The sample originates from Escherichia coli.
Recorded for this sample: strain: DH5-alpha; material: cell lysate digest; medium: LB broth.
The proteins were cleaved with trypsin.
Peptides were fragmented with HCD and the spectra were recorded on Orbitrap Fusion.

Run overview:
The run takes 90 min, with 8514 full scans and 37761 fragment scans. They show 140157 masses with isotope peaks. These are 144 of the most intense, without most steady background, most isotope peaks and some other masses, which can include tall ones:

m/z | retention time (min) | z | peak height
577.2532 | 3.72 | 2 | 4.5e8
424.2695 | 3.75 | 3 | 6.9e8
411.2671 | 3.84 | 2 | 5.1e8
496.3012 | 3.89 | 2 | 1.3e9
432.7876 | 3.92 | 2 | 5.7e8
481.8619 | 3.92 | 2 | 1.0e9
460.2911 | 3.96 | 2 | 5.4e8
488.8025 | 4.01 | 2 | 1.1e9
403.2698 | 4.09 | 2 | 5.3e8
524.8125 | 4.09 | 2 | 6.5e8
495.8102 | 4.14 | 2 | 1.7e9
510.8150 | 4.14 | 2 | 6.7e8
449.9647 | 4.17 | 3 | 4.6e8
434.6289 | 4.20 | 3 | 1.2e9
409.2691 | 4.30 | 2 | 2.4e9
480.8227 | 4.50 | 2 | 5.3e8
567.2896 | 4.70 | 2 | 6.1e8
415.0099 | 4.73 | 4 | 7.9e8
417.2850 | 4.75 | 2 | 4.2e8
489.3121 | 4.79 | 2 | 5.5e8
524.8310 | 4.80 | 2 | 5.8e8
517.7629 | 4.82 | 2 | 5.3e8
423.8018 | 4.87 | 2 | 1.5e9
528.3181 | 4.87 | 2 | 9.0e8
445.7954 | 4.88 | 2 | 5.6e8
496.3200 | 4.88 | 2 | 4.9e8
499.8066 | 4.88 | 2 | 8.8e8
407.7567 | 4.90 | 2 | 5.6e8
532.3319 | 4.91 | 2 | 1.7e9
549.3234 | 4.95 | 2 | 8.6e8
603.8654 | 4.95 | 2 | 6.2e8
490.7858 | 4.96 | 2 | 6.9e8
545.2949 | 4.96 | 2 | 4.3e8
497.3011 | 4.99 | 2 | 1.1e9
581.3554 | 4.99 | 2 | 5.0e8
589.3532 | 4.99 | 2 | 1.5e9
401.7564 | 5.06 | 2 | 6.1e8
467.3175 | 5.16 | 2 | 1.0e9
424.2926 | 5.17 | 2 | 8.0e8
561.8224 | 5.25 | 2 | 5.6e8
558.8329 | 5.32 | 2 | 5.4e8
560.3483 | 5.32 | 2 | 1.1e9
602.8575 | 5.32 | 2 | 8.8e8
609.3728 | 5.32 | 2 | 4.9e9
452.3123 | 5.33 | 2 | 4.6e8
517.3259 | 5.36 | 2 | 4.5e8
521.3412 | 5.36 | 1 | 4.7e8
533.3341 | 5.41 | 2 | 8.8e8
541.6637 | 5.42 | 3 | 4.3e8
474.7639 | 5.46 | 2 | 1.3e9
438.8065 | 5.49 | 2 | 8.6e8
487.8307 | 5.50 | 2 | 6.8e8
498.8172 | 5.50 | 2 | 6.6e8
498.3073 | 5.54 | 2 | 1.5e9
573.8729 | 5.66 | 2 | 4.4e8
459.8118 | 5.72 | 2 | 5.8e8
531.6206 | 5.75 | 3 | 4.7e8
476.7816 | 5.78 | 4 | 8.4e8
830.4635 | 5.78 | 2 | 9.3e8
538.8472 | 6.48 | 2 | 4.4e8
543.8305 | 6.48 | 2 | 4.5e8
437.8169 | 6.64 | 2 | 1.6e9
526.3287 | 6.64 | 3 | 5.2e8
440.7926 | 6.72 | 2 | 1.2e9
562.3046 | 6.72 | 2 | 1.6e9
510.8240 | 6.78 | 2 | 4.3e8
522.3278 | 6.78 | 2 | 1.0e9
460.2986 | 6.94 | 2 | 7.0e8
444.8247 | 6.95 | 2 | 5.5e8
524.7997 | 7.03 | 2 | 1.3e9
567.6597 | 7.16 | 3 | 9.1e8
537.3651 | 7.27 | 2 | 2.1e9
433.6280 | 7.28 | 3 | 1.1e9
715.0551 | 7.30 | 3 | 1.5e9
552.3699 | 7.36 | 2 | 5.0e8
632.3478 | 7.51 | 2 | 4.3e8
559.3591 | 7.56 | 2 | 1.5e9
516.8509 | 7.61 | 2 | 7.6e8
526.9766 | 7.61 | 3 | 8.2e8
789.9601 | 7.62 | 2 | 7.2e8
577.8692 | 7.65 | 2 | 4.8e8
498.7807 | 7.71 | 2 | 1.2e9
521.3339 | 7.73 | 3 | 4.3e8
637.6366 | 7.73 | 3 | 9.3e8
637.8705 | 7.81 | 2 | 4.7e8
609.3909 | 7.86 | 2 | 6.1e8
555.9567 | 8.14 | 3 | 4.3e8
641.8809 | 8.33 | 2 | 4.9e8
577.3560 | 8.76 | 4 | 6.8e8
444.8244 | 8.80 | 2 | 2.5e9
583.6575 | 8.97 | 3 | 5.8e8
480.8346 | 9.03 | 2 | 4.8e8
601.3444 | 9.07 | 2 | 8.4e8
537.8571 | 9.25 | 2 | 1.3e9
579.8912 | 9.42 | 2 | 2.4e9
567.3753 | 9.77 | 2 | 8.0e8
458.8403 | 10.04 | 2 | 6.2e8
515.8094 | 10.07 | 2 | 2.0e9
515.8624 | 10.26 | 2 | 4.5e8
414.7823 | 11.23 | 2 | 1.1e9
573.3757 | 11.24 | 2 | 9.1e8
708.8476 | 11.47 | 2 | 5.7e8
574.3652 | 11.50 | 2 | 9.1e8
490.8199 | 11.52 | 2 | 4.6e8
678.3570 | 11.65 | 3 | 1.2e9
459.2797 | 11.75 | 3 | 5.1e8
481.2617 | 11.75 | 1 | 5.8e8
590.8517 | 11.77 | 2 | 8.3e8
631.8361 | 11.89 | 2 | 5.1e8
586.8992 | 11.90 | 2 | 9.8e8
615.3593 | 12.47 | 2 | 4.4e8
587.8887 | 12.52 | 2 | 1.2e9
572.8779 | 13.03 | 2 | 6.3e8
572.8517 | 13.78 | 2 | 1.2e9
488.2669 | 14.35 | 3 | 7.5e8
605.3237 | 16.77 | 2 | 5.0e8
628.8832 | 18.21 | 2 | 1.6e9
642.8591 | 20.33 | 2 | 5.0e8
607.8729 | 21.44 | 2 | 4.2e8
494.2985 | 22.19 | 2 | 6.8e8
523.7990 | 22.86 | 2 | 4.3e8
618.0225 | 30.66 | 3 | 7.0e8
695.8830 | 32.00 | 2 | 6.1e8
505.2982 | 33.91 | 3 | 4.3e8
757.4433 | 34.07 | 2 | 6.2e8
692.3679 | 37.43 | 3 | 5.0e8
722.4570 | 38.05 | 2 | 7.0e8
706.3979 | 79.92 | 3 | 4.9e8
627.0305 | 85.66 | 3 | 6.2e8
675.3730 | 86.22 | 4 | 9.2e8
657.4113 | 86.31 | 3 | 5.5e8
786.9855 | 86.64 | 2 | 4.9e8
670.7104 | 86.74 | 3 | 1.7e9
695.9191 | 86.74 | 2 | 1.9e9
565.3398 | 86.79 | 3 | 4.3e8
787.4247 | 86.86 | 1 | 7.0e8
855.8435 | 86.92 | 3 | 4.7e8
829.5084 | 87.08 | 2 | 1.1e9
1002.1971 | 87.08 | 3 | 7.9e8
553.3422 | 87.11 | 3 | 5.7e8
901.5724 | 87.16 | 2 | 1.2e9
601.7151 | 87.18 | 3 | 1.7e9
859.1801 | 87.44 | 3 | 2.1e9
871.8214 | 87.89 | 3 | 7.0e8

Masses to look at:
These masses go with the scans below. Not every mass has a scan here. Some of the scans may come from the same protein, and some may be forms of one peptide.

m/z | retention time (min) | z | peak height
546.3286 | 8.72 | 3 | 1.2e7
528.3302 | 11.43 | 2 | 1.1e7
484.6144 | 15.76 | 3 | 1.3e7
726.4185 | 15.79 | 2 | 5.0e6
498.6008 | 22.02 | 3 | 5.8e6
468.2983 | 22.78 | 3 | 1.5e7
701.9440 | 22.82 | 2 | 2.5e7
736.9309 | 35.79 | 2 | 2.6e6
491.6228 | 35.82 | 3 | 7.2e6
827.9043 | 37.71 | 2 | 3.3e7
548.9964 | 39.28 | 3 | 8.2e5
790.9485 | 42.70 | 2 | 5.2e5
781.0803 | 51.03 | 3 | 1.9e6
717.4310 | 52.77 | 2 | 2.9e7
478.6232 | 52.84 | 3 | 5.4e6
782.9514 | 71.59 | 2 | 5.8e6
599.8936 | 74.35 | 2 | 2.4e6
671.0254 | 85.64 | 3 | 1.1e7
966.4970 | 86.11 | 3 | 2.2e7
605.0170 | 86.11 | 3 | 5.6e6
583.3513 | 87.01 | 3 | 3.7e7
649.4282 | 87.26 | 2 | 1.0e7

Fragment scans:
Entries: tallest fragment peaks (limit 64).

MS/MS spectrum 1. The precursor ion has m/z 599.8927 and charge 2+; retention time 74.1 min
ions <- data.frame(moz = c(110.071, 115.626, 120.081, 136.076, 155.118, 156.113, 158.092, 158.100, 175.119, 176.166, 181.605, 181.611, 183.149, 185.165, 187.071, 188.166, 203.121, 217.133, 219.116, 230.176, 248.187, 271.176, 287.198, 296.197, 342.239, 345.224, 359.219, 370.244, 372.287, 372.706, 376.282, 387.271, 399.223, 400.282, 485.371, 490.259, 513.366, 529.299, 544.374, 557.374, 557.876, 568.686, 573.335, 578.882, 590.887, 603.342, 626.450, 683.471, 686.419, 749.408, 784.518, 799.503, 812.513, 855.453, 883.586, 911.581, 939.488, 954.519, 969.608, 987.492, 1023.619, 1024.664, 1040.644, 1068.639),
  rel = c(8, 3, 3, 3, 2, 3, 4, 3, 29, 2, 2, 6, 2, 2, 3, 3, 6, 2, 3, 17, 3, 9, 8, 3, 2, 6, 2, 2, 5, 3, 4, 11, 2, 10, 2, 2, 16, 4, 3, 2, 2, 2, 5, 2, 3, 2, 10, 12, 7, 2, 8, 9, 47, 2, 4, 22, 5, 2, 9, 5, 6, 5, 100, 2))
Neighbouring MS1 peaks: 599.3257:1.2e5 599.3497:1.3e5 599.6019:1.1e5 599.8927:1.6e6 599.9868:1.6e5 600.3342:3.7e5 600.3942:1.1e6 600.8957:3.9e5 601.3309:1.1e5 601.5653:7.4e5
Ions assigned:
175.119: y1 +R
387.271: y3 +VI
573.335: y5 +GE
686.419: y6 +L
799.503: y7 +L
400.282: b2 +[TMT6plex]-GL
513.366: b3 +L
626.450: b4 +L
683.471: b5 +G
812.513: b6 +E
911.581: b7 +V
1024.664: b8 +I
158.092: y1-NH3
271.176: y2-NH3
370.244: y3-NH3
372.287: a2
485.371: a3
784.518: a6
883.586: a7
590.887: precursor-H2O++
187.071: int(GE)
399.223: int(LGEV)
Proposed peptide: [TMT6plex]-GLLLGEVIR [very high, 99%]

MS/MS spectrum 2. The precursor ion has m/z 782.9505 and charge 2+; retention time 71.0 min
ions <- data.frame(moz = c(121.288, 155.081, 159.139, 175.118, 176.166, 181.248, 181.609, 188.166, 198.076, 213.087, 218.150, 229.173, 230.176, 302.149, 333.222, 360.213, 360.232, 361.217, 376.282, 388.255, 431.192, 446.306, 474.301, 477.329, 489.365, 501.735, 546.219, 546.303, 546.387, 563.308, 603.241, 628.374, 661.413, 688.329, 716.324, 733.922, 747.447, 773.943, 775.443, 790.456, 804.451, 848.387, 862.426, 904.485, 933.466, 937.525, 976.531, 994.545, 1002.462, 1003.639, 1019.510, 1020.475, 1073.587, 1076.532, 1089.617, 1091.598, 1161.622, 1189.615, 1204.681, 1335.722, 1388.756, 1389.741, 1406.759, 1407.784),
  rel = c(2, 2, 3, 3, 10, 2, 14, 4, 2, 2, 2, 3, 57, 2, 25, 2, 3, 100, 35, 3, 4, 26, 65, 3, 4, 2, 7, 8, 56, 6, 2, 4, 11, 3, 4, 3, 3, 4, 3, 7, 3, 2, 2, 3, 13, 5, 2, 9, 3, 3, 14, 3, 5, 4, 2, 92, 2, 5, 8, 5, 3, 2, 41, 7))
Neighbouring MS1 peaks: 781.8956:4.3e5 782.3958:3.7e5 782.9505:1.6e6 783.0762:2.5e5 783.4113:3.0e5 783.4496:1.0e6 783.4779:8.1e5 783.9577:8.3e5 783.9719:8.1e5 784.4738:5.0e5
Ions assigned:
376.282: y1 +K[TMT6plex]
489.365: y2 +I
546.387: y3 +G
661.413: y4 +D
790.456: y5 +E
937.525: y6 +F
994.545: y7 +G
1091.598: y8 +P
546.303: y8++
1204.681: y9 +I
361.217: b1 +[TMT6plex]-M
474.301: b2 +I
628.374: b4 +PG
775.443: b5 +F
904.485: b6 +E
1019.510: b7 +D
1076.532: b8 +G
1189.615: b9 +I
976.531: y7-H2O
1073.587: y8-H2O
333.222: a1
446.306: a2
747.447: a5
1161.622: a9
773.943: precursor-H2O++
155.081: int(PG)
302.149: int(PGF)
431.192: int(PGFE)
546.219: int(PGFED)
603.241: int(PGFEDG)
Proposed peptide: [TMT6plex]-MIPGFEDGIK[TMT6plex] [very high, 99%]
Probably mixed in: [TMT6plex]-FADLQTALTK[TMT6plex], charge 2, m/z 783.48; its peaks: y2 477.329, b3 563.308, b5 804.451, y7 1003.639, b8 1089.617

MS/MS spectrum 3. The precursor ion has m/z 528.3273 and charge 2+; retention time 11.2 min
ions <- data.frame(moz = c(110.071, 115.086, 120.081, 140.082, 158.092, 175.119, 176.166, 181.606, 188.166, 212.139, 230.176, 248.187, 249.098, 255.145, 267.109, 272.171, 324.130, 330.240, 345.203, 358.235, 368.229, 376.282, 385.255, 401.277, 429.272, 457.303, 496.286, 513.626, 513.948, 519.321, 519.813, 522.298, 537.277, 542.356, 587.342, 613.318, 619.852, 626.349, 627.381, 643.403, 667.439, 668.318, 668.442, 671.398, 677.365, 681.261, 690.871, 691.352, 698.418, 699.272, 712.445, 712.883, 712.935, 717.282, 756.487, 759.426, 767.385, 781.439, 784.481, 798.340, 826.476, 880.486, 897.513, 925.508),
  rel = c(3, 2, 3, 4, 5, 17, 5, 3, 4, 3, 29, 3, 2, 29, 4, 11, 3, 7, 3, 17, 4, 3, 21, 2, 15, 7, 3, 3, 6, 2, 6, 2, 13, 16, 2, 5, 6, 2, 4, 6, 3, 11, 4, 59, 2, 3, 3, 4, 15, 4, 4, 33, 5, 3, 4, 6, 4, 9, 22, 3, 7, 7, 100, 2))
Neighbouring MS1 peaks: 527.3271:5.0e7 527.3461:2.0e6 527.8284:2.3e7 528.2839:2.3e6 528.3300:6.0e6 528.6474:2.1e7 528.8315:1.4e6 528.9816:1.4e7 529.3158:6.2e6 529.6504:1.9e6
Ions assigned:
175.119: y1 +R
272.171: y2 +P
385.255: y3 +L
627.381: y5 +LE
698.418: y6 +A
358.235: b1 +[TMT6plex]-Q
429.272: b2 +A
542.356: b3 +L
671.398: b4 +E
784.481: b5 +L
158.092: y1-NH3
255.145: y2-NH3
368.229: y3-NH3
496.286: y4-H2O
330.240: a1
401.277: a2
643.403: a4
756.487: a5
519.321: precursor-H2O++
519.813: precursor-NH3++
Proposed peptide: [TMT6plex]-QALELPR [very high, 98%]

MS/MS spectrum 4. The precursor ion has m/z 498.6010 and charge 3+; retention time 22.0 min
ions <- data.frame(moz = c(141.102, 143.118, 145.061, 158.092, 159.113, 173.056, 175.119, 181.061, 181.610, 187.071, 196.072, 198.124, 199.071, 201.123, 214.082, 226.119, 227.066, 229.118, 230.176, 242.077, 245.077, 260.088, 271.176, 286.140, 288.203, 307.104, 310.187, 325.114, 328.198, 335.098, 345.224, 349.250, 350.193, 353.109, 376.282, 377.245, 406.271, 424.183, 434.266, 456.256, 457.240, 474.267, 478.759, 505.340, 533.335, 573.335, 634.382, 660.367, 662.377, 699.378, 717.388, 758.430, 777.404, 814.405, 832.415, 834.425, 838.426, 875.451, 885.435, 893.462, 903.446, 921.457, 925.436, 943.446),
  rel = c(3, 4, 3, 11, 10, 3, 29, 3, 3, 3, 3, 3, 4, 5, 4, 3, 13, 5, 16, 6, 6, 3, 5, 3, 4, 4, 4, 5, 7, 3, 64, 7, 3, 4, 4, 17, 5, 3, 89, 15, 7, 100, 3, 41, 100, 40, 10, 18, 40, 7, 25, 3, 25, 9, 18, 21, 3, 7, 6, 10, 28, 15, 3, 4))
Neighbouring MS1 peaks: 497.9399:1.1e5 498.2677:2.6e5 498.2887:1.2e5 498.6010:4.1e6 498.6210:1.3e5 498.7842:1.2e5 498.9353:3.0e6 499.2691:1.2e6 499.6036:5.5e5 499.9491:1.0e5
Ions assigned:
175.119: y1 +R
288.203: y2 +L
345.224: y3 +G
474.267: y4 +E
573.335: y5 +V
660.367: y6 +S
717.388: y7 +G
832.415: y8 +D
662.377: b4
777.404: b5 +D
834.425: b6 +G
921.457: b7 +S
158.092: y1-NH3
271.176: y2-NH3
328.198: y3-NH3
456.256: y4-H2O
457.240: y4-NH3
699.378: y7-H2O
350.193: y7-H2O++
814.405: y8-H2O
943.446: y9-H2O
903.446: b7-H2O
893.462: a7
145.061: int(GS)
173.056: int(DG)
187.071: int(EG)
201.123: int(VE-CO)
227.066: int(ED-H2O)
229.118: int(VE)
242.077: int(DGS-H2O)
245.077: int(ED)
260.088: int(DGS)
286.140: int(GVE)
Proposed peptide: [TMT6plex]-FGVEDGSVEGLR [very high, 99%]

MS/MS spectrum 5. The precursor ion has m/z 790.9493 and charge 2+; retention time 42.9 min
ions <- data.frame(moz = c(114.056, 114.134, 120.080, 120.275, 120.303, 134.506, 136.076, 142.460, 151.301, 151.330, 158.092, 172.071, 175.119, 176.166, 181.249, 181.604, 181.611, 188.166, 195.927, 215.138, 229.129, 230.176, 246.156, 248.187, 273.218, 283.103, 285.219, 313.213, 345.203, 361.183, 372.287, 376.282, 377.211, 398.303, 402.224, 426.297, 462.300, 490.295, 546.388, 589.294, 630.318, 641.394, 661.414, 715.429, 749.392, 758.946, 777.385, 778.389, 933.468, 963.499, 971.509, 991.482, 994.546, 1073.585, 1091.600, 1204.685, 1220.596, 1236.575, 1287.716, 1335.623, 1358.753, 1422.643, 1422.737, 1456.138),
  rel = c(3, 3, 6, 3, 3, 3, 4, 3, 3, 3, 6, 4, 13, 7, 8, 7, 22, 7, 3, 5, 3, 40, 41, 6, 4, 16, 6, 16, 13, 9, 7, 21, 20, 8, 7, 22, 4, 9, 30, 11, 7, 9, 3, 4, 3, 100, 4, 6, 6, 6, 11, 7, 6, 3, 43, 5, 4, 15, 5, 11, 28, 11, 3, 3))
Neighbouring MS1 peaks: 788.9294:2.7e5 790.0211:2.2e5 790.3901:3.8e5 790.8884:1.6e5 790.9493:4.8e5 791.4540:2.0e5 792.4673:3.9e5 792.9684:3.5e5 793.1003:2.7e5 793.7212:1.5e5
Compared with scan 2, this peptide measures about 16.00 Da heavier. The peaks in common include scan 2's y1, y3, y4, y7, y8 and y9. Shifted by that mass: scan 2's b1 to 377.211, b2 to 490.295.
Ions assigned:
376.282: y1 +K[TMT6plex]
546.388: y3 +GI
661.414: y4 +D
994.546: y7 +GFE
1091.600: y8 +P
1204.685: y9 +I
377.211: b1 +[TMT6plex]-M[Oxidation]
490.295: b2 +I
1073.585: y8-H2O
426.297: b2-CH4SO
971.509: b7-CH4SO
462.300: a2
758.946: precursor-CH4SO++
120.080: immonium F
Proposed peptide: [TMT6plex]-M[Oxidation]IPGFEDGIK[TMT6plex] [very high, 99%]

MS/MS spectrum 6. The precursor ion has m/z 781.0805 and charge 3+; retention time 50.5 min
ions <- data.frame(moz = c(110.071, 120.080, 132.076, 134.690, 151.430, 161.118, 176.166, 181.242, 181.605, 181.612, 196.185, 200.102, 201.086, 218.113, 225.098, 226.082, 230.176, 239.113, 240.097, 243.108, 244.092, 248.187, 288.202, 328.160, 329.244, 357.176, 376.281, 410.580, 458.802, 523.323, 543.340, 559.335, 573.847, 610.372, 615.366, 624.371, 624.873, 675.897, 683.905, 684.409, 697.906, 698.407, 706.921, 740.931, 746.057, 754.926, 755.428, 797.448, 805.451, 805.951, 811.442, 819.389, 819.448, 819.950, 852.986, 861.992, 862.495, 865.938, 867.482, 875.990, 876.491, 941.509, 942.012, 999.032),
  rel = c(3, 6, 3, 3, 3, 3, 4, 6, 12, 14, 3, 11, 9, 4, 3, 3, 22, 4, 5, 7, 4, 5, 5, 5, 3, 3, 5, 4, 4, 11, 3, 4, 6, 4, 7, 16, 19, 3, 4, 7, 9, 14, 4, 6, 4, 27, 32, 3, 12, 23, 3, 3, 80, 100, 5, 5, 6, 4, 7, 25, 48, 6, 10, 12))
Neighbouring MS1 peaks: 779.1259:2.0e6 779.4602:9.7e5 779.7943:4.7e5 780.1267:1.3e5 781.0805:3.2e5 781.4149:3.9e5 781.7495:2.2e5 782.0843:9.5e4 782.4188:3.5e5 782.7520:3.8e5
Ions assigned:
218.113: y2 +QA
329.244: b1 +[TMT6plex]-V
559.335: b3 +TE
458.802: b4++ +K[TMT6plex]
523.323: b5++ +E
573.847: b6++ +T
624.371: b7++ +T
697.906: b8++ +F
754.926: b9++ +N
819.448: b10++ +E
875.990: b11++ +L
941.509: b12++ +M
200.102: y2-H2O
201.086: y2-NH3
615.366: b7-H2O++
867.482: b11-NH3++
120.080: immonium F
624.873: b7++ 13C
698.407: b8++ 13C
755.428: b9++ 13C
819.950: b10++ 13C
876.491: b11++ 13C
942.012: b12++ 13C
Proposed peptide: [TMT6plex]-VTEK[TMT6plex]ETTFNELMNQQA [very high, 99%]

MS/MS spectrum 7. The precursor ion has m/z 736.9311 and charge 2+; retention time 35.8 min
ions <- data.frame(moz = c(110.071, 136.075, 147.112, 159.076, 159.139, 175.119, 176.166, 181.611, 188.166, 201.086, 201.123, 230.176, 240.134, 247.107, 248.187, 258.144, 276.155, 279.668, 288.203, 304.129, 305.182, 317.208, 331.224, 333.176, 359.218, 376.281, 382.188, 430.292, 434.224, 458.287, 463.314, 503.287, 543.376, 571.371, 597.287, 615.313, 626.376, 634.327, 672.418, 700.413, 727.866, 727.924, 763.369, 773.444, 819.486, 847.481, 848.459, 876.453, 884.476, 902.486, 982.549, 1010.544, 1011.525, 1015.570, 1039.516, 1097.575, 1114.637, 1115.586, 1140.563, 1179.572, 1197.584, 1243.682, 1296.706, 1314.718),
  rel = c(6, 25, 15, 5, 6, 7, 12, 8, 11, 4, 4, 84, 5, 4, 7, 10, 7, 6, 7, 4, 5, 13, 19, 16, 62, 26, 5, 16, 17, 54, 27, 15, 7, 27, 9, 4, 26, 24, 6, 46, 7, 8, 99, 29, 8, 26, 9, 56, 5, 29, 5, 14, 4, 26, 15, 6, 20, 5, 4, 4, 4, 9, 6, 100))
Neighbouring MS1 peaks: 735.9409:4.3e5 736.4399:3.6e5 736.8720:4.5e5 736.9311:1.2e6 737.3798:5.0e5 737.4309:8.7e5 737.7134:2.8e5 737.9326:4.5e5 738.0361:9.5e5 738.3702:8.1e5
Ions assigned:
376.281: y1 +K[TMT6plex]
463.314: y2 +S
626.376: y3 +Y
773.444: y4 +F
902.486: y5 +E
1015.570: y6 +I
1114.637: y7 +V
359.218: b1 +[TMT6plex]-E
458.287: b2 +V
571.371: b3 +I
700.413: b4 +E
847.481: b5 +F
1010.544: b6 +Y
1097.575: b7 +S
884.476: y5-H2O
331.224: a1
430.292: a2
543.376: a3
672.418: a4
819.486: a5
982.549: a6
727.924: precursor-H2O++
136.075: immonium Y
Proposed peptide: [TMT6plex]-EVIEFYSK[TMT6plex] [very high, 99%]

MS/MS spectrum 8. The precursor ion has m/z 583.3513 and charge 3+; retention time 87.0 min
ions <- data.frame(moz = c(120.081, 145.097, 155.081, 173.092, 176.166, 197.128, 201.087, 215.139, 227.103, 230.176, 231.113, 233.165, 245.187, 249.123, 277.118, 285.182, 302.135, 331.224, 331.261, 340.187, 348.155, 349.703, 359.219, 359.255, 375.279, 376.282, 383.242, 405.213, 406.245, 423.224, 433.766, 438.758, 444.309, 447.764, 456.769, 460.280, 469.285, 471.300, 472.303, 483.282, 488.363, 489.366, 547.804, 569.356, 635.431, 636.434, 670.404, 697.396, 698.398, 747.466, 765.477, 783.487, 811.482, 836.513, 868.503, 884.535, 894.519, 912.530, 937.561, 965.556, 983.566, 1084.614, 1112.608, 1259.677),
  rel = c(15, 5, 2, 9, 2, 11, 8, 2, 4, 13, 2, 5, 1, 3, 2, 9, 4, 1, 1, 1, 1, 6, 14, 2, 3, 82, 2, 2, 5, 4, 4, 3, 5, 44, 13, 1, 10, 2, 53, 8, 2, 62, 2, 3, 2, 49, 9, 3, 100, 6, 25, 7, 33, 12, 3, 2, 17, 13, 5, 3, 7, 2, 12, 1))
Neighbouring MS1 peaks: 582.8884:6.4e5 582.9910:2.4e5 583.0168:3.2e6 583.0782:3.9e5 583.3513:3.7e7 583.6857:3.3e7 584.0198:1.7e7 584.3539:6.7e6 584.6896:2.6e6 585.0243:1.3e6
Ions assigned:
376.282: y1 +K[TMT6plex]
489.366: y2 +I
245.187: y2++
636.434: y3 +F
765.477: y4 +E
383.242: y4++
836.513: y5 +A
937.561: y6 +T
469.285: y6++
359.219: b1 +[TMT6plex]-E
472.303: b2 +L
569.356: b3 +P
698.398: b4 +E
811.482: b5 +L
912.530: b6 +T
983.566: b7 +A
1112.608: b8 +E
1259.677: b9 +F
359.255: y1-NH3
747.466: y4-H2O
460.280: y6-H2O++
894.519: b6-H2O
965.556: b7-H2O
331.224: a1
444.309: a2
670.404: a4
783.487: a5
884.535: a6
1084.614: a8
145.097: int(TA-CO)
155.081: int(TA-H2O)
173.092: int(TA)
197.128: int(LT-H2O)
201.087: int(AE)
215.139: int(LT)
227.103: int(PE)
249.123: int(EF-CO)
277.118: int(EF)
302.135: int(TAE)
340.187: int(LPE)
348.155: int(AEF)
120.081: immonium F
Proposed peptide: [TMT6plex]-ELPELTAEFIK[TMT6plex] [very high, 99%]

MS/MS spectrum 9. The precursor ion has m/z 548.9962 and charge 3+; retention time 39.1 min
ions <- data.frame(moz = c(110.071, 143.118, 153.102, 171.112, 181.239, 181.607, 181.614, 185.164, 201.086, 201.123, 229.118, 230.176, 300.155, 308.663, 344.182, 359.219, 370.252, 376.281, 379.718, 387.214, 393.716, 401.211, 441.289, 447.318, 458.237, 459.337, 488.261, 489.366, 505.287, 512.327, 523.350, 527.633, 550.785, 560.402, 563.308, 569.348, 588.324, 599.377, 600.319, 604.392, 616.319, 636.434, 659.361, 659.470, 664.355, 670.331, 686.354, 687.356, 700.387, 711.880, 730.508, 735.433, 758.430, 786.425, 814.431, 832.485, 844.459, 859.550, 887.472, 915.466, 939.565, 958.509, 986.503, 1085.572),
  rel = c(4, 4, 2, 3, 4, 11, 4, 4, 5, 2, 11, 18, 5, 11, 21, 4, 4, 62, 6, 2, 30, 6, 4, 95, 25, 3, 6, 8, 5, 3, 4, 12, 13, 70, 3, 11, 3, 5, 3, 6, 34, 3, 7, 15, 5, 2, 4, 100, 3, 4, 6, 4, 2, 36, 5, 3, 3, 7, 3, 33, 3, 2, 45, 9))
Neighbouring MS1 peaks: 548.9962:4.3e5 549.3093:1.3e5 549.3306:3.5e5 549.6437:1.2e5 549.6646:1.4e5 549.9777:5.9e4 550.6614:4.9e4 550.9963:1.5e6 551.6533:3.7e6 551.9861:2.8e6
Ions assigned:
376.281: y1 +K[TMT6plex]
447.318: y2 +A
560.402: y3 +L
659.470: y4 +V
730.508: y5 +A
859.550: y6 +E
359.219: b1 +[TMT6plex]-E
488.261: b2 +E
616.319: b3 +Q
687.356: b4 +A
786.425: b5 +V
915.466: b6 +E
986.503: b7 +A
1085.572: b8 +V
670.331: b4-NH3
588.324: a3
659.361: a4
758.430: a5
887.472: a6
958.509: a7
143.118: int(AV-CO)
171.112: int(AV)
201.086: int(EA)
201.123: int(VE-CO)
229.118: int(VE)
Proposed peptide: [TMT6plex]-EEQAVEAVLAK[TMT6plex] [very high, 99%]

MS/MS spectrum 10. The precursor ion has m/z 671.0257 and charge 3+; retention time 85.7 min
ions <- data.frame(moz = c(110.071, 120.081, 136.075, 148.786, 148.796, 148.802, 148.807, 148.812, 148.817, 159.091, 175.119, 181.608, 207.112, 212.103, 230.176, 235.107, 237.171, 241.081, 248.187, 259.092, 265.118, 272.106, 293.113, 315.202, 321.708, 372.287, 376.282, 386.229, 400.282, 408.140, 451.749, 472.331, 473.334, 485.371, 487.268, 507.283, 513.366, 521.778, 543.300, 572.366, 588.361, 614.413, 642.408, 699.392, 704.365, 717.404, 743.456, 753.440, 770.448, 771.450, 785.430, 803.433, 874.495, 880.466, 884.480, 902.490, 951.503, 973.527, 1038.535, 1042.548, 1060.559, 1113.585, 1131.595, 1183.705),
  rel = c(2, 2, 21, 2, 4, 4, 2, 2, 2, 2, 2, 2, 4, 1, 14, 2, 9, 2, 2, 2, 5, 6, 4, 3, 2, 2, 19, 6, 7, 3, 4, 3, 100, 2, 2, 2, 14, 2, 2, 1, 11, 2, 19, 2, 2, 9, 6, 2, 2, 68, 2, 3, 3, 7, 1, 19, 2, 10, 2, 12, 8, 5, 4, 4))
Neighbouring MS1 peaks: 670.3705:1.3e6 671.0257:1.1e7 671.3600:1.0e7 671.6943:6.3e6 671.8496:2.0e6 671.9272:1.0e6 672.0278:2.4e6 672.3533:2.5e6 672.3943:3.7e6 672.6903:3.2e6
Ions assigned:
376.282: y1 +K[TMT6plex]
473.334: y2 +P
237.171: y2++
588.361: y3 +D
717.404: y4 +E
880.466: y5 +Y
951.503: y6 +A
1038.535: y7 +S
400.282: b2 +[TMT6plex]-GL
513.366: b3 +I
642.408: b4 +E
771.450: b5 +E
902.490: b6 +M
973.527: b7 +A
1060.559: b8 +S
1131.595: b9 +A
699.392: y4-H2O
753.440: b5-H2O
884.480: b6-H2O
1042.548: b8-H2O
1113.585: b9-H2O
372.287: a2
485.371: a3
614.413: a4
743.456: a5
874.495: a6
207.112: int(AY-CO)
235.107: int(AY)
241.081: int(EE-H2O)
259.092: int(EE)
265.118: int(YE-CO)
293.113: int(YE)
136.075: immonium Y
Proposed peptide: [TMT6plex]-GLIEEMASAYEDPK[TMT6plex] [very high, 99%]

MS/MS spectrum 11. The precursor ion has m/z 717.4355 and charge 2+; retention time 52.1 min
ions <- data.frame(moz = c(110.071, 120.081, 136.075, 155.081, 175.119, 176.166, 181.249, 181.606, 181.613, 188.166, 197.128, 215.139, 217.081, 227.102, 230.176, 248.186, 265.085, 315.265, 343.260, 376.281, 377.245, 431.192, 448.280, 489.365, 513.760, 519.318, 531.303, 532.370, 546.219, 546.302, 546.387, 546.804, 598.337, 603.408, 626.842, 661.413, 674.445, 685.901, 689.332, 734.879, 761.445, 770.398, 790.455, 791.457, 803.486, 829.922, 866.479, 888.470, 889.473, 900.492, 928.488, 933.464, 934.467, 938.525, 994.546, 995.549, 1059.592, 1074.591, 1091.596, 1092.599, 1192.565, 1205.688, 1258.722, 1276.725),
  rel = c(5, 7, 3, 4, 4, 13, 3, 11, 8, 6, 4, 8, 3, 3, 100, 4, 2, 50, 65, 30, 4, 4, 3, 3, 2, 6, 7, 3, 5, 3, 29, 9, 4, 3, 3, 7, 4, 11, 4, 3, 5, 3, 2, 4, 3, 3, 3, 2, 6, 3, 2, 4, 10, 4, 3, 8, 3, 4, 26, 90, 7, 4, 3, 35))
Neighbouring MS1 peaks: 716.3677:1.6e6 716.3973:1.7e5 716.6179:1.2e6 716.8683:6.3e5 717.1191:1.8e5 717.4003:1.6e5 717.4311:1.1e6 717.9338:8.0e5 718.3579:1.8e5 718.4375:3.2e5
Compared with scan 2, the neutral mass is about 131.03 Da lighter. Recurring here: that scan's y1, y2, y3, y4, y5, y7, y8 and y8++. Moved by the same mass: that scan's b7 to 888.470 (b6 here).
Ions assigned:
376.281: y1 +K[TMT6plex]
489.365: y2 +I
546.387: y3 +G
661.413: y4 +D
790.455: y5 +E
994.546: y7 +GF
1091.596: y8 +P
546.302: y8++
343.260: b1 +[TMT6plex]-I
888.470: b6
1074.591: y8-NH3
315.265: a1
431.192: int(PGFE)
546.219: int(PGFED)
120.081: immonium F
Proposed peptide: [TMT6plex]-IPGFEDGIK[TMT6plex] [high, 90%]

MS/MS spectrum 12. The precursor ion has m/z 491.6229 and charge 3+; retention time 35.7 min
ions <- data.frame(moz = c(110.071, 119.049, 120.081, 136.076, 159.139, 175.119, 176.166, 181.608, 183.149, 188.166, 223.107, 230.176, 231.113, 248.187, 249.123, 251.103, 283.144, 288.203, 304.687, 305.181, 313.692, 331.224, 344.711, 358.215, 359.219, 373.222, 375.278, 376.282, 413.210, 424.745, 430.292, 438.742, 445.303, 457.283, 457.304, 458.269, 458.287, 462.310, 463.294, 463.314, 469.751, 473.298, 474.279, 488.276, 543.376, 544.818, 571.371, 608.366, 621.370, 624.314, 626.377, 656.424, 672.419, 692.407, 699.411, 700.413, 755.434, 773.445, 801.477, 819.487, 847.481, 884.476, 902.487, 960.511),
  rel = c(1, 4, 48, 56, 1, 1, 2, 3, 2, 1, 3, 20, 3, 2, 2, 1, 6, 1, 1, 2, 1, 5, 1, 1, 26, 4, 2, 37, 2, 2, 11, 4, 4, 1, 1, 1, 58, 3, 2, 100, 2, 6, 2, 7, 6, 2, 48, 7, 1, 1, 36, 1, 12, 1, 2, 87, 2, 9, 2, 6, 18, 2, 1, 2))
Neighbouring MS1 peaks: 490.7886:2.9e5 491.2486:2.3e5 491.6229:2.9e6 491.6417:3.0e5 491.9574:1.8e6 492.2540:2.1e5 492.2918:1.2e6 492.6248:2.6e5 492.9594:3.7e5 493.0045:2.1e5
Same neutral mass as scan 7, in a different charge state and at about the same time. Recurring here: scan 7's b3, b4, b5, y1, y2, y3, y4 and y5.
Ions assigned:
376.282: y1 +K[TMT6plex]
463.314: y2 +S
626.377: y3 +Y
313.692: y3++
773.445: y4 +F
902.487: y5 +E
359.219: b1 +[TMT6plex]-E
458.287: b2 +V
571.371: b3 +I
700.413: b4 +E
847.481: b5 +F
445.303: y2-H2O
608.366: y3-H2O
304.687: y3-H2O++
305.181: y3-NH3++
755.434: y4-H2O
884.476: y5-H2O
331.224: a1
430.292: a2
543.376: a3
672.419: a4
819.487: a5
120.081: immonium F
136.076: immonium Y
Proposed peptide: [TMT6plex]-EVIEFYSK[TMT6plex] [very high, 99%]

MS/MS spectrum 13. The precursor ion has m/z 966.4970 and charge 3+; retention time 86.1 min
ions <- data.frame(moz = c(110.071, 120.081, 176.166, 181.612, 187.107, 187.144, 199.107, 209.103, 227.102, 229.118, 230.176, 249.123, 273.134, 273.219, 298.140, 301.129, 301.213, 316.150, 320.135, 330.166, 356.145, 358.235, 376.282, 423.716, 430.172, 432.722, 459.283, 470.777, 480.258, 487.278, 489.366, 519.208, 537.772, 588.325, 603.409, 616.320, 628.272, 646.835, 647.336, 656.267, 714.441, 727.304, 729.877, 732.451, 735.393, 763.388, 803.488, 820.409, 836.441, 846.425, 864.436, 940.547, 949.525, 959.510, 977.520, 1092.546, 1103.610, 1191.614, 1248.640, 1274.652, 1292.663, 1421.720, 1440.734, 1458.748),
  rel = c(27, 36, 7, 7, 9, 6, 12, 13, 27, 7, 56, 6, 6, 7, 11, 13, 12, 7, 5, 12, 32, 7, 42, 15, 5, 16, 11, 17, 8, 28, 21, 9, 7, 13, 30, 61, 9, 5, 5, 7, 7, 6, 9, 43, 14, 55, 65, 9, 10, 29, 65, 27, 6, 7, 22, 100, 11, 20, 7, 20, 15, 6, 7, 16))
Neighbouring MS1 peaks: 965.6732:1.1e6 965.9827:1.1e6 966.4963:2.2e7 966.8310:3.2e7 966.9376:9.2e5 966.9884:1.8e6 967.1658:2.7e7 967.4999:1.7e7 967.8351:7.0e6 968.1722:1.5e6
Ions assigned:
376.282: y1 +K[TMT6plex]
489.366: y2 +L
603.409: y3 +N
732.451: y4 +E
803.488: y5 +A
940.547: y6 +H
470.777: y6++
1103.610: y7 +Y
1458.748: y10 +PEE
729.877: y10++
301.213: b1 +[TMT6plex]-A
358.235: b2 +G
487.278: b3 +E
616.320: b4 +E
763.388: b5 +F
864.436: b6 +T
977.520: b7 +I
1092.546: b8 +D
1191.614: b9 +V
1292.663: b10 +T
714.441: y4-H2O
1440.734: y10-H2O
846.425: b6-H2O
959.510: b7-H2O
1274.652: b10-H2O
1421.720: b11-H2O
273.219: a1
459.283: a3
588.325: a4
735.393: a5
836.441: a6
949.525: a7
199.107: int(PE-CO)
209.103: int(HA)
227.102: int(PE)
229.118: int(ID)
249.123: int(FT)
273.134: int(YH-CO)
298.140: int(DVT-H2O)
301.129: int(YH)
316.150: int(DVT)
330.166: int(TID)
356.145: int(PEE)
430.172: int(EYH)
519.208: int(PEEY)
656.267: int(PEEYH)
727.304: int(PEEYHA)
110.071: immonium H
120.081: immonium F
Proposed peptide: [TMT6plex]-AGEEFTIDVTFPEEYHAENLK[TMT6plex] [very high, 99%]

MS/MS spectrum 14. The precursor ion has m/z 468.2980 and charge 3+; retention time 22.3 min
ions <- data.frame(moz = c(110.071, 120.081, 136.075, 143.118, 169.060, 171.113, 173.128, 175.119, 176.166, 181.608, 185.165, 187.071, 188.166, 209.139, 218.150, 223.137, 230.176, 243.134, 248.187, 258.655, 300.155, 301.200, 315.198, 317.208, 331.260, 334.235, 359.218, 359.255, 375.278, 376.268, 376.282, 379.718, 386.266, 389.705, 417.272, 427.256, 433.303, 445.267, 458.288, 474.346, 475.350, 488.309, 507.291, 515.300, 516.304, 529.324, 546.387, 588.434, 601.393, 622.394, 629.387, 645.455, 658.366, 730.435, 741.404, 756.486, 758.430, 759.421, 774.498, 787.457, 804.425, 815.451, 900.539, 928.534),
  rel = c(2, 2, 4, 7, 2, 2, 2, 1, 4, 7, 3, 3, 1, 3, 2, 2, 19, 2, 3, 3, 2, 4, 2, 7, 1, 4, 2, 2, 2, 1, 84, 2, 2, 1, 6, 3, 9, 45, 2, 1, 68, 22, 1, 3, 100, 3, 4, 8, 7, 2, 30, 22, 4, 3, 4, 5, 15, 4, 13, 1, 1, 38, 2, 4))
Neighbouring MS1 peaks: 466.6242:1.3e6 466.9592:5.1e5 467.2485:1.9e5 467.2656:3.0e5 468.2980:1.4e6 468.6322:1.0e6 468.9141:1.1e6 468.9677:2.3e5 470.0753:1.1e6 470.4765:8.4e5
Ions assigned:
376.282: y1 +K[TMT6plex]
475.350: y2 +V
588.434: y3 +L
645.455: y4 +G
774.498: y5 +E
317.208: b1 +[TMT6plex]-S
445.267: b2 +Q
516.304: b3 +A
629.387: b4 +I
758.430: b5 +E
815.451: b6 +G
928.534: b7 +L
359.255: y1-NH3
756.486: y5-H2O
427.256: b2-H2O
741.404: b5-NH3
417.272: a2
488.309: a3
601.393: a4
730.435: a5
787.457: a6
900.539: a7
143.118: int(GL-CO)
169.060: int(EG-H2O)
171.113: int(GL)
187.071: int(EG)
Proposed peptide: [TMT6plex]-SQAIEGLVK[TMT6plex] [very high, 99%]

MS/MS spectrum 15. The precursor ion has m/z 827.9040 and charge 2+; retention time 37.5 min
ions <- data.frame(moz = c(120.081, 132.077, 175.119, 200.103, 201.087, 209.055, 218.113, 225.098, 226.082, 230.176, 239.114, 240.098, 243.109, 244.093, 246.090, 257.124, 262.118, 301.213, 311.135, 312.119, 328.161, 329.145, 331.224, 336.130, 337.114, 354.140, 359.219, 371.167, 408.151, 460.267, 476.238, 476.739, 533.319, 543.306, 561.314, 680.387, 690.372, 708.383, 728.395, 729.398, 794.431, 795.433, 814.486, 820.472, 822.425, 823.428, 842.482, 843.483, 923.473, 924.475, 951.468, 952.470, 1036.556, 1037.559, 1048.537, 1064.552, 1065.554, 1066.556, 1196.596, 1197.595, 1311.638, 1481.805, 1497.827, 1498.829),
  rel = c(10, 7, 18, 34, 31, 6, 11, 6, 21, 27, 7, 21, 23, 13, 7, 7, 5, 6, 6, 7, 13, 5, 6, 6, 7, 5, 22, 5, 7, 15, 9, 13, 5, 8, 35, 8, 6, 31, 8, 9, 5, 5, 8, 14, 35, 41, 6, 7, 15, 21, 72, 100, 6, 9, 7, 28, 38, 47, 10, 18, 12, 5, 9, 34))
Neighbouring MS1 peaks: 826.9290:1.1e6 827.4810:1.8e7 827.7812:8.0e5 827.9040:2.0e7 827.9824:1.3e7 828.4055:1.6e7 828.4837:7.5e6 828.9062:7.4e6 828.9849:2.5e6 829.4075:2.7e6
Ions assigned:
218.113: y2 +QA
359.219: b1 +[TMT6plex]-E
460.267: b2 +T
561.314: b3 +T
708.383: b4 +F
822.425: b5 +N
951.468: b6 +E
1064.552: b7 +L
200.103: y2-H2O
201.087: y2-NH3
328.161: y3-H2O
329.145: y3-NH3
543.306: b3-H2O
690.372: b4-H2O
331.224: a1
533.319: a3
680.387: a4
794.431: a5
923.473: a6
1036.556: a7
120.081: immonium F
795.433: a5 13C
Proposed peptide: [TMT6plex]-ETTFNELMNQQA [very high, 99%]

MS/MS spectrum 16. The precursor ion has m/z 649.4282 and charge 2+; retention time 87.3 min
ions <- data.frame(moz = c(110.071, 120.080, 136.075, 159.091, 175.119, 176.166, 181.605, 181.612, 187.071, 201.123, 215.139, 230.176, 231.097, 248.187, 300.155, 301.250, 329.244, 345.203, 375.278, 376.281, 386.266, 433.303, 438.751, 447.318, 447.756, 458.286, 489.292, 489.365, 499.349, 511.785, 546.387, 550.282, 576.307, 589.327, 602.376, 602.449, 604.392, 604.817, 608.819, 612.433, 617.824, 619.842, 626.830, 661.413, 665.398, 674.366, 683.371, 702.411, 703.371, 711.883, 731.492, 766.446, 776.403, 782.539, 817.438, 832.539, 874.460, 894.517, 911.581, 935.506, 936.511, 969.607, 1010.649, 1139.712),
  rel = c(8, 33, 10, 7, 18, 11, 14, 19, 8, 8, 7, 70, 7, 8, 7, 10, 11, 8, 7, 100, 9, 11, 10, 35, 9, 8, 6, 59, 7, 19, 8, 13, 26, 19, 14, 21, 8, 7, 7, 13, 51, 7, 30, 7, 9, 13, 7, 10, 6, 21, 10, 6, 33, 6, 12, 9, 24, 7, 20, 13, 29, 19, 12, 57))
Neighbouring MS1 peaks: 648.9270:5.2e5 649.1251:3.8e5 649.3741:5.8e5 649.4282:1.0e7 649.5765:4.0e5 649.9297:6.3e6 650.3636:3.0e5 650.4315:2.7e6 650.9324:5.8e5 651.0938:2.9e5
Compared with scan 1, the neutral mass is about 99.07 Da heavier. Shared peaks include that scan's y1. Shifted by that mass: that scan's b2 to 499.349 (b3 here), b3 to 612.433 (b4 here), b5 to 782.539 (b6 here), b6 to 911.581 (b7 here), b7 to 1010.649 (b8 here).
Ions assigned:
175.119: y1 +R
969.607: y9
329.244: b1 +[TMT6plex]-V
386.266: b2 +G
499.349: b3 +L
612.433: b4 +L
782.539: b6 +LG
911.581: b7 +E
1010.649: b8 +V
301.250: a1
Proposed peptide: [TMT6plex]-VGLLLGEVIR [high, 90%]

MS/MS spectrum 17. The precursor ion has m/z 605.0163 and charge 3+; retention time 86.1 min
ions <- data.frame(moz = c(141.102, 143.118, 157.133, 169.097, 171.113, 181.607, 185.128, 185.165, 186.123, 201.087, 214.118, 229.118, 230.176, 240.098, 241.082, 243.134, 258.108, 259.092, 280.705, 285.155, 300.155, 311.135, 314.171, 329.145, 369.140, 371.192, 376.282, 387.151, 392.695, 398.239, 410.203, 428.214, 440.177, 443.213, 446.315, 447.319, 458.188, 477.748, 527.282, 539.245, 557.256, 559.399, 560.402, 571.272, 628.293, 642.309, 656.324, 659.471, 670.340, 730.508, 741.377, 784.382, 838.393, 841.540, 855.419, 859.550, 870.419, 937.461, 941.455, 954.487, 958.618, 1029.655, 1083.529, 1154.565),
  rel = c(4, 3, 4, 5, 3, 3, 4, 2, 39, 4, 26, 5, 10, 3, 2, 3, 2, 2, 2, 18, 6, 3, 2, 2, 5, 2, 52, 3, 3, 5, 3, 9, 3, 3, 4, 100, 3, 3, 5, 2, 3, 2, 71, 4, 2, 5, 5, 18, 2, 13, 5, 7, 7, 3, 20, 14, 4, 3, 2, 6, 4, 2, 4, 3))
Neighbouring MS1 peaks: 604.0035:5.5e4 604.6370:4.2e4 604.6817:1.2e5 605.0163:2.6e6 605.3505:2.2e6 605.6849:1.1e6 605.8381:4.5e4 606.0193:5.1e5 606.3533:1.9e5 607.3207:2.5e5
Relative to scan 9, this peptide measures about 168.06 Da heavier. Shared peaks include that scan's y1, y2, y3, y4, y5 and y6. Shifted by that mass: that scan's b1 to 527.282 (b5 here), b2 to 656.324 (b6 here), b3 to 784.382 (b7 here), b4 to 855.419 (b8 here), b5 to 954.487 (b9 here).
Ions assigned:
376.282: y1 +K[TMT6plex]
447.319: y2 +A
560.402: y3 +L
280.705: y3++
659.471: y4 +V
730.508: y5 +A
859.550: y6 +E
958.618: y7 +V
1029.655: y8 +A
214.118: b2 +NV
285.155: b3 +A
398.239: b4 +L
527.282: b5 +E
656.324: b6 +E
784.382: b7 +Q
855.419: b8 +A
954.487: b9 +V
1083.529: b10 +E
1154.565: b11 +A
841.540: y6-H2O
838.393: b8-NH3
937.461: b9-NH3
186.123: a2
143.118: int(VA-CO)
157.133: int(AL-CO)
171.113: int(VA)
185.128: int(AL)
201.087: int(EA)
229.118: int(VE)
240.098: int(EQ-H2O)
241.082: int(EE-H2O)
243.134: int(LE)
258.108: int(EQ)
259.092: int(EE)
300.155: int(AVE)
311.135: int(EQA-H2O)
314.171: int(ALE)
329.145: int(EQA)
369.140: int(EEQ-H2O)
371.192: int(AVEA)
387.151: int(EEQ)
428.214: int(EQAV)
443.213: int(ALEE)
458.188: int(EEQA)
Proposed peptide: NVALEEQAVEAVLAK[TMT6plex] [very high, 99%]

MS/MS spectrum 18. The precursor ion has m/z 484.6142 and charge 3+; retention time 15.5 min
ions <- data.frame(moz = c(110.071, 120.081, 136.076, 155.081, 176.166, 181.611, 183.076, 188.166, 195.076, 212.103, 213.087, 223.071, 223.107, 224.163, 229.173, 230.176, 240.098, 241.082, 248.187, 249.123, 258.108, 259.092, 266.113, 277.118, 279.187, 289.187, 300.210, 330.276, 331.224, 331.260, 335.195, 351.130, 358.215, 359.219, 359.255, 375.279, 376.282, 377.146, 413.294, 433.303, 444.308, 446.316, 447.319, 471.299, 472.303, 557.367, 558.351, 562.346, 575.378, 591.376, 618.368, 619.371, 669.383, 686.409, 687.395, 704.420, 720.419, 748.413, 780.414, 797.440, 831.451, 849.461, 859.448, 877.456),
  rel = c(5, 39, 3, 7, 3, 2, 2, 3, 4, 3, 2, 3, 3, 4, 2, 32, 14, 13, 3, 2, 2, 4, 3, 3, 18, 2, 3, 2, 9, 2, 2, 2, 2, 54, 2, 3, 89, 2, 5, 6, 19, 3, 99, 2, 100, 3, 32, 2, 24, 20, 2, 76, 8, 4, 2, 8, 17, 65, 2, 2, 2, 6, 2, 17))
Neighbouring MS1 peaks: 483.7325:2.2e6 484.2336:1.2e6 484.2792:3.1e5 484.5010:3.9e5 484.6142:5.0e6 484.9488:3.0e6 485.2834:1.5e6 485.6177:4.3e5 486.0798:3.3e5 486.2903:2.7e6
Ions assigned:
376.282: y1 +K[TMT6plex]
447.319: y2 +A
224.163: y2++
575.378: y3 +Q
704.420: y4 +E
359.219: b1 +[TMT6plex]-E
472.303: b2 +L
619.371: b3 +F
748.413: b4 +E
877.456: b5 +E
359.255: y1-NH3
557.367: y3-H2O
558.351: y3-NH3
686.409: y4-H2O
687.395: y4-NH3
859.448: b5-H2O
331.224: a1
444.308: a2
591.376: a3
720.419: a4
849.461: a5
120.081: immonium F
Proposed peptide: [TMT6plex]-ELFEEQAK[TMT6plex] [very high, 99%]

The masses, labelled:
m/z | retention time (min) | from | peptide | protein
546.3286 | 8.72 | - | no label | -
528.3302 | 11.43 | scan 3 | [TMT6plex]-QALELPR | tig
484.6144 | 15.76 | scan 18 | [TMT6plex]-ELFEEQAK[TMT6plex] | tig
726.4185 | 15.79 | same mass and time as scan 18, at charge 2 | [TMT6plex]-ELFEEQAK[TMT6plex] | tig
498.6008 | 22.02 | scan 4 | [TMT6plex]-FGVEDGSVEGLR | tig
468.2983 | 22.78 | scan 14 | [TMT6plex]-SQAIEGLVK[TMT6plex] | tig
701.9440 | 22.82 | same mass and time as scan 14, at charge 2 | [TMT6plex]-SQAIEGLVK[TMT6plex] | tig
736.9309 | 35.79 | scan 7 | [TMT6plex]-EVIEFYSK[TMT6plex] | tig
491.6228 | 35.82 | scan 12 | [TMT6plex]-EVIEFYSK[TMT6plex] | tig
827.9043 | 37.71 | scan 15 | [TMT6plex]-ETTFNELMNQQA | tig
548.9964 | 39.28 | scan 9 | [TMT6plex]-EEQAVEAVLAK[TMT6plex] | tig
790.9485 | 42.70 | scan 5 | [TMT6plex]-M[Oxidation]IPGFEDGIK[TMT6plex] | tig
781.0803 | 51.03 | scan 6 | [TMT6plex]-VTEK[TMT6plex]ETTFNELMNQQA | tig
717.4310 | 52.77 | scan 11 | [TMT6plex]-IPGFEDGIK[TMT6plex] | tig
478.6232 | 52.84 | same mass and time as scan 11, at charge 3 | [TMT6plex]-IPGFEDGIK[TMT6plex] | tig
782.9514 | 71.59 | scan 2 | [TMT6plex]-MIPGFEDGIK[TMT6plex] | tig
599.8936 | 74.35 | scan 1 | [TMT6plex]-GLLLGEVIR | tig
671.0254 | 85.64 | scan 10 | [TMT6plex]-GLIEEMASAYEDPK[TMT6plex] | tig
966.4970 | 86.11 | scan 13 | [TMT6plex]-AGEEFTIDVTFPEEYHAENLK[TMT6plex] | tig
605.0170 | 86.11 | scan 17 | NVALEEQAVEAVLAK[TMT6plex] | tig
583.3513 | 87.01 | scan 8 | [TMT6plex]-ELPELTAEFIK[TMT6plex] | tig
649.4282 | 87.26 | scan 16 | [TMT6plex]-VGLLLGEVIR | tig

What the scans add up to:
- Scans 1, 2, 3, 4, 5, 6, 7, 8, 9, 10, 11, 12, 13, 14, 15, 16, 17 and 18: 16 peptides of Trigger factor (tig, P0A851). These scans cover residues 194-203, 207-227, 244-254, 256-267, 288-296, 328-342, 347-356, 369-390, 400-414 and 417-432 of its 432 residues.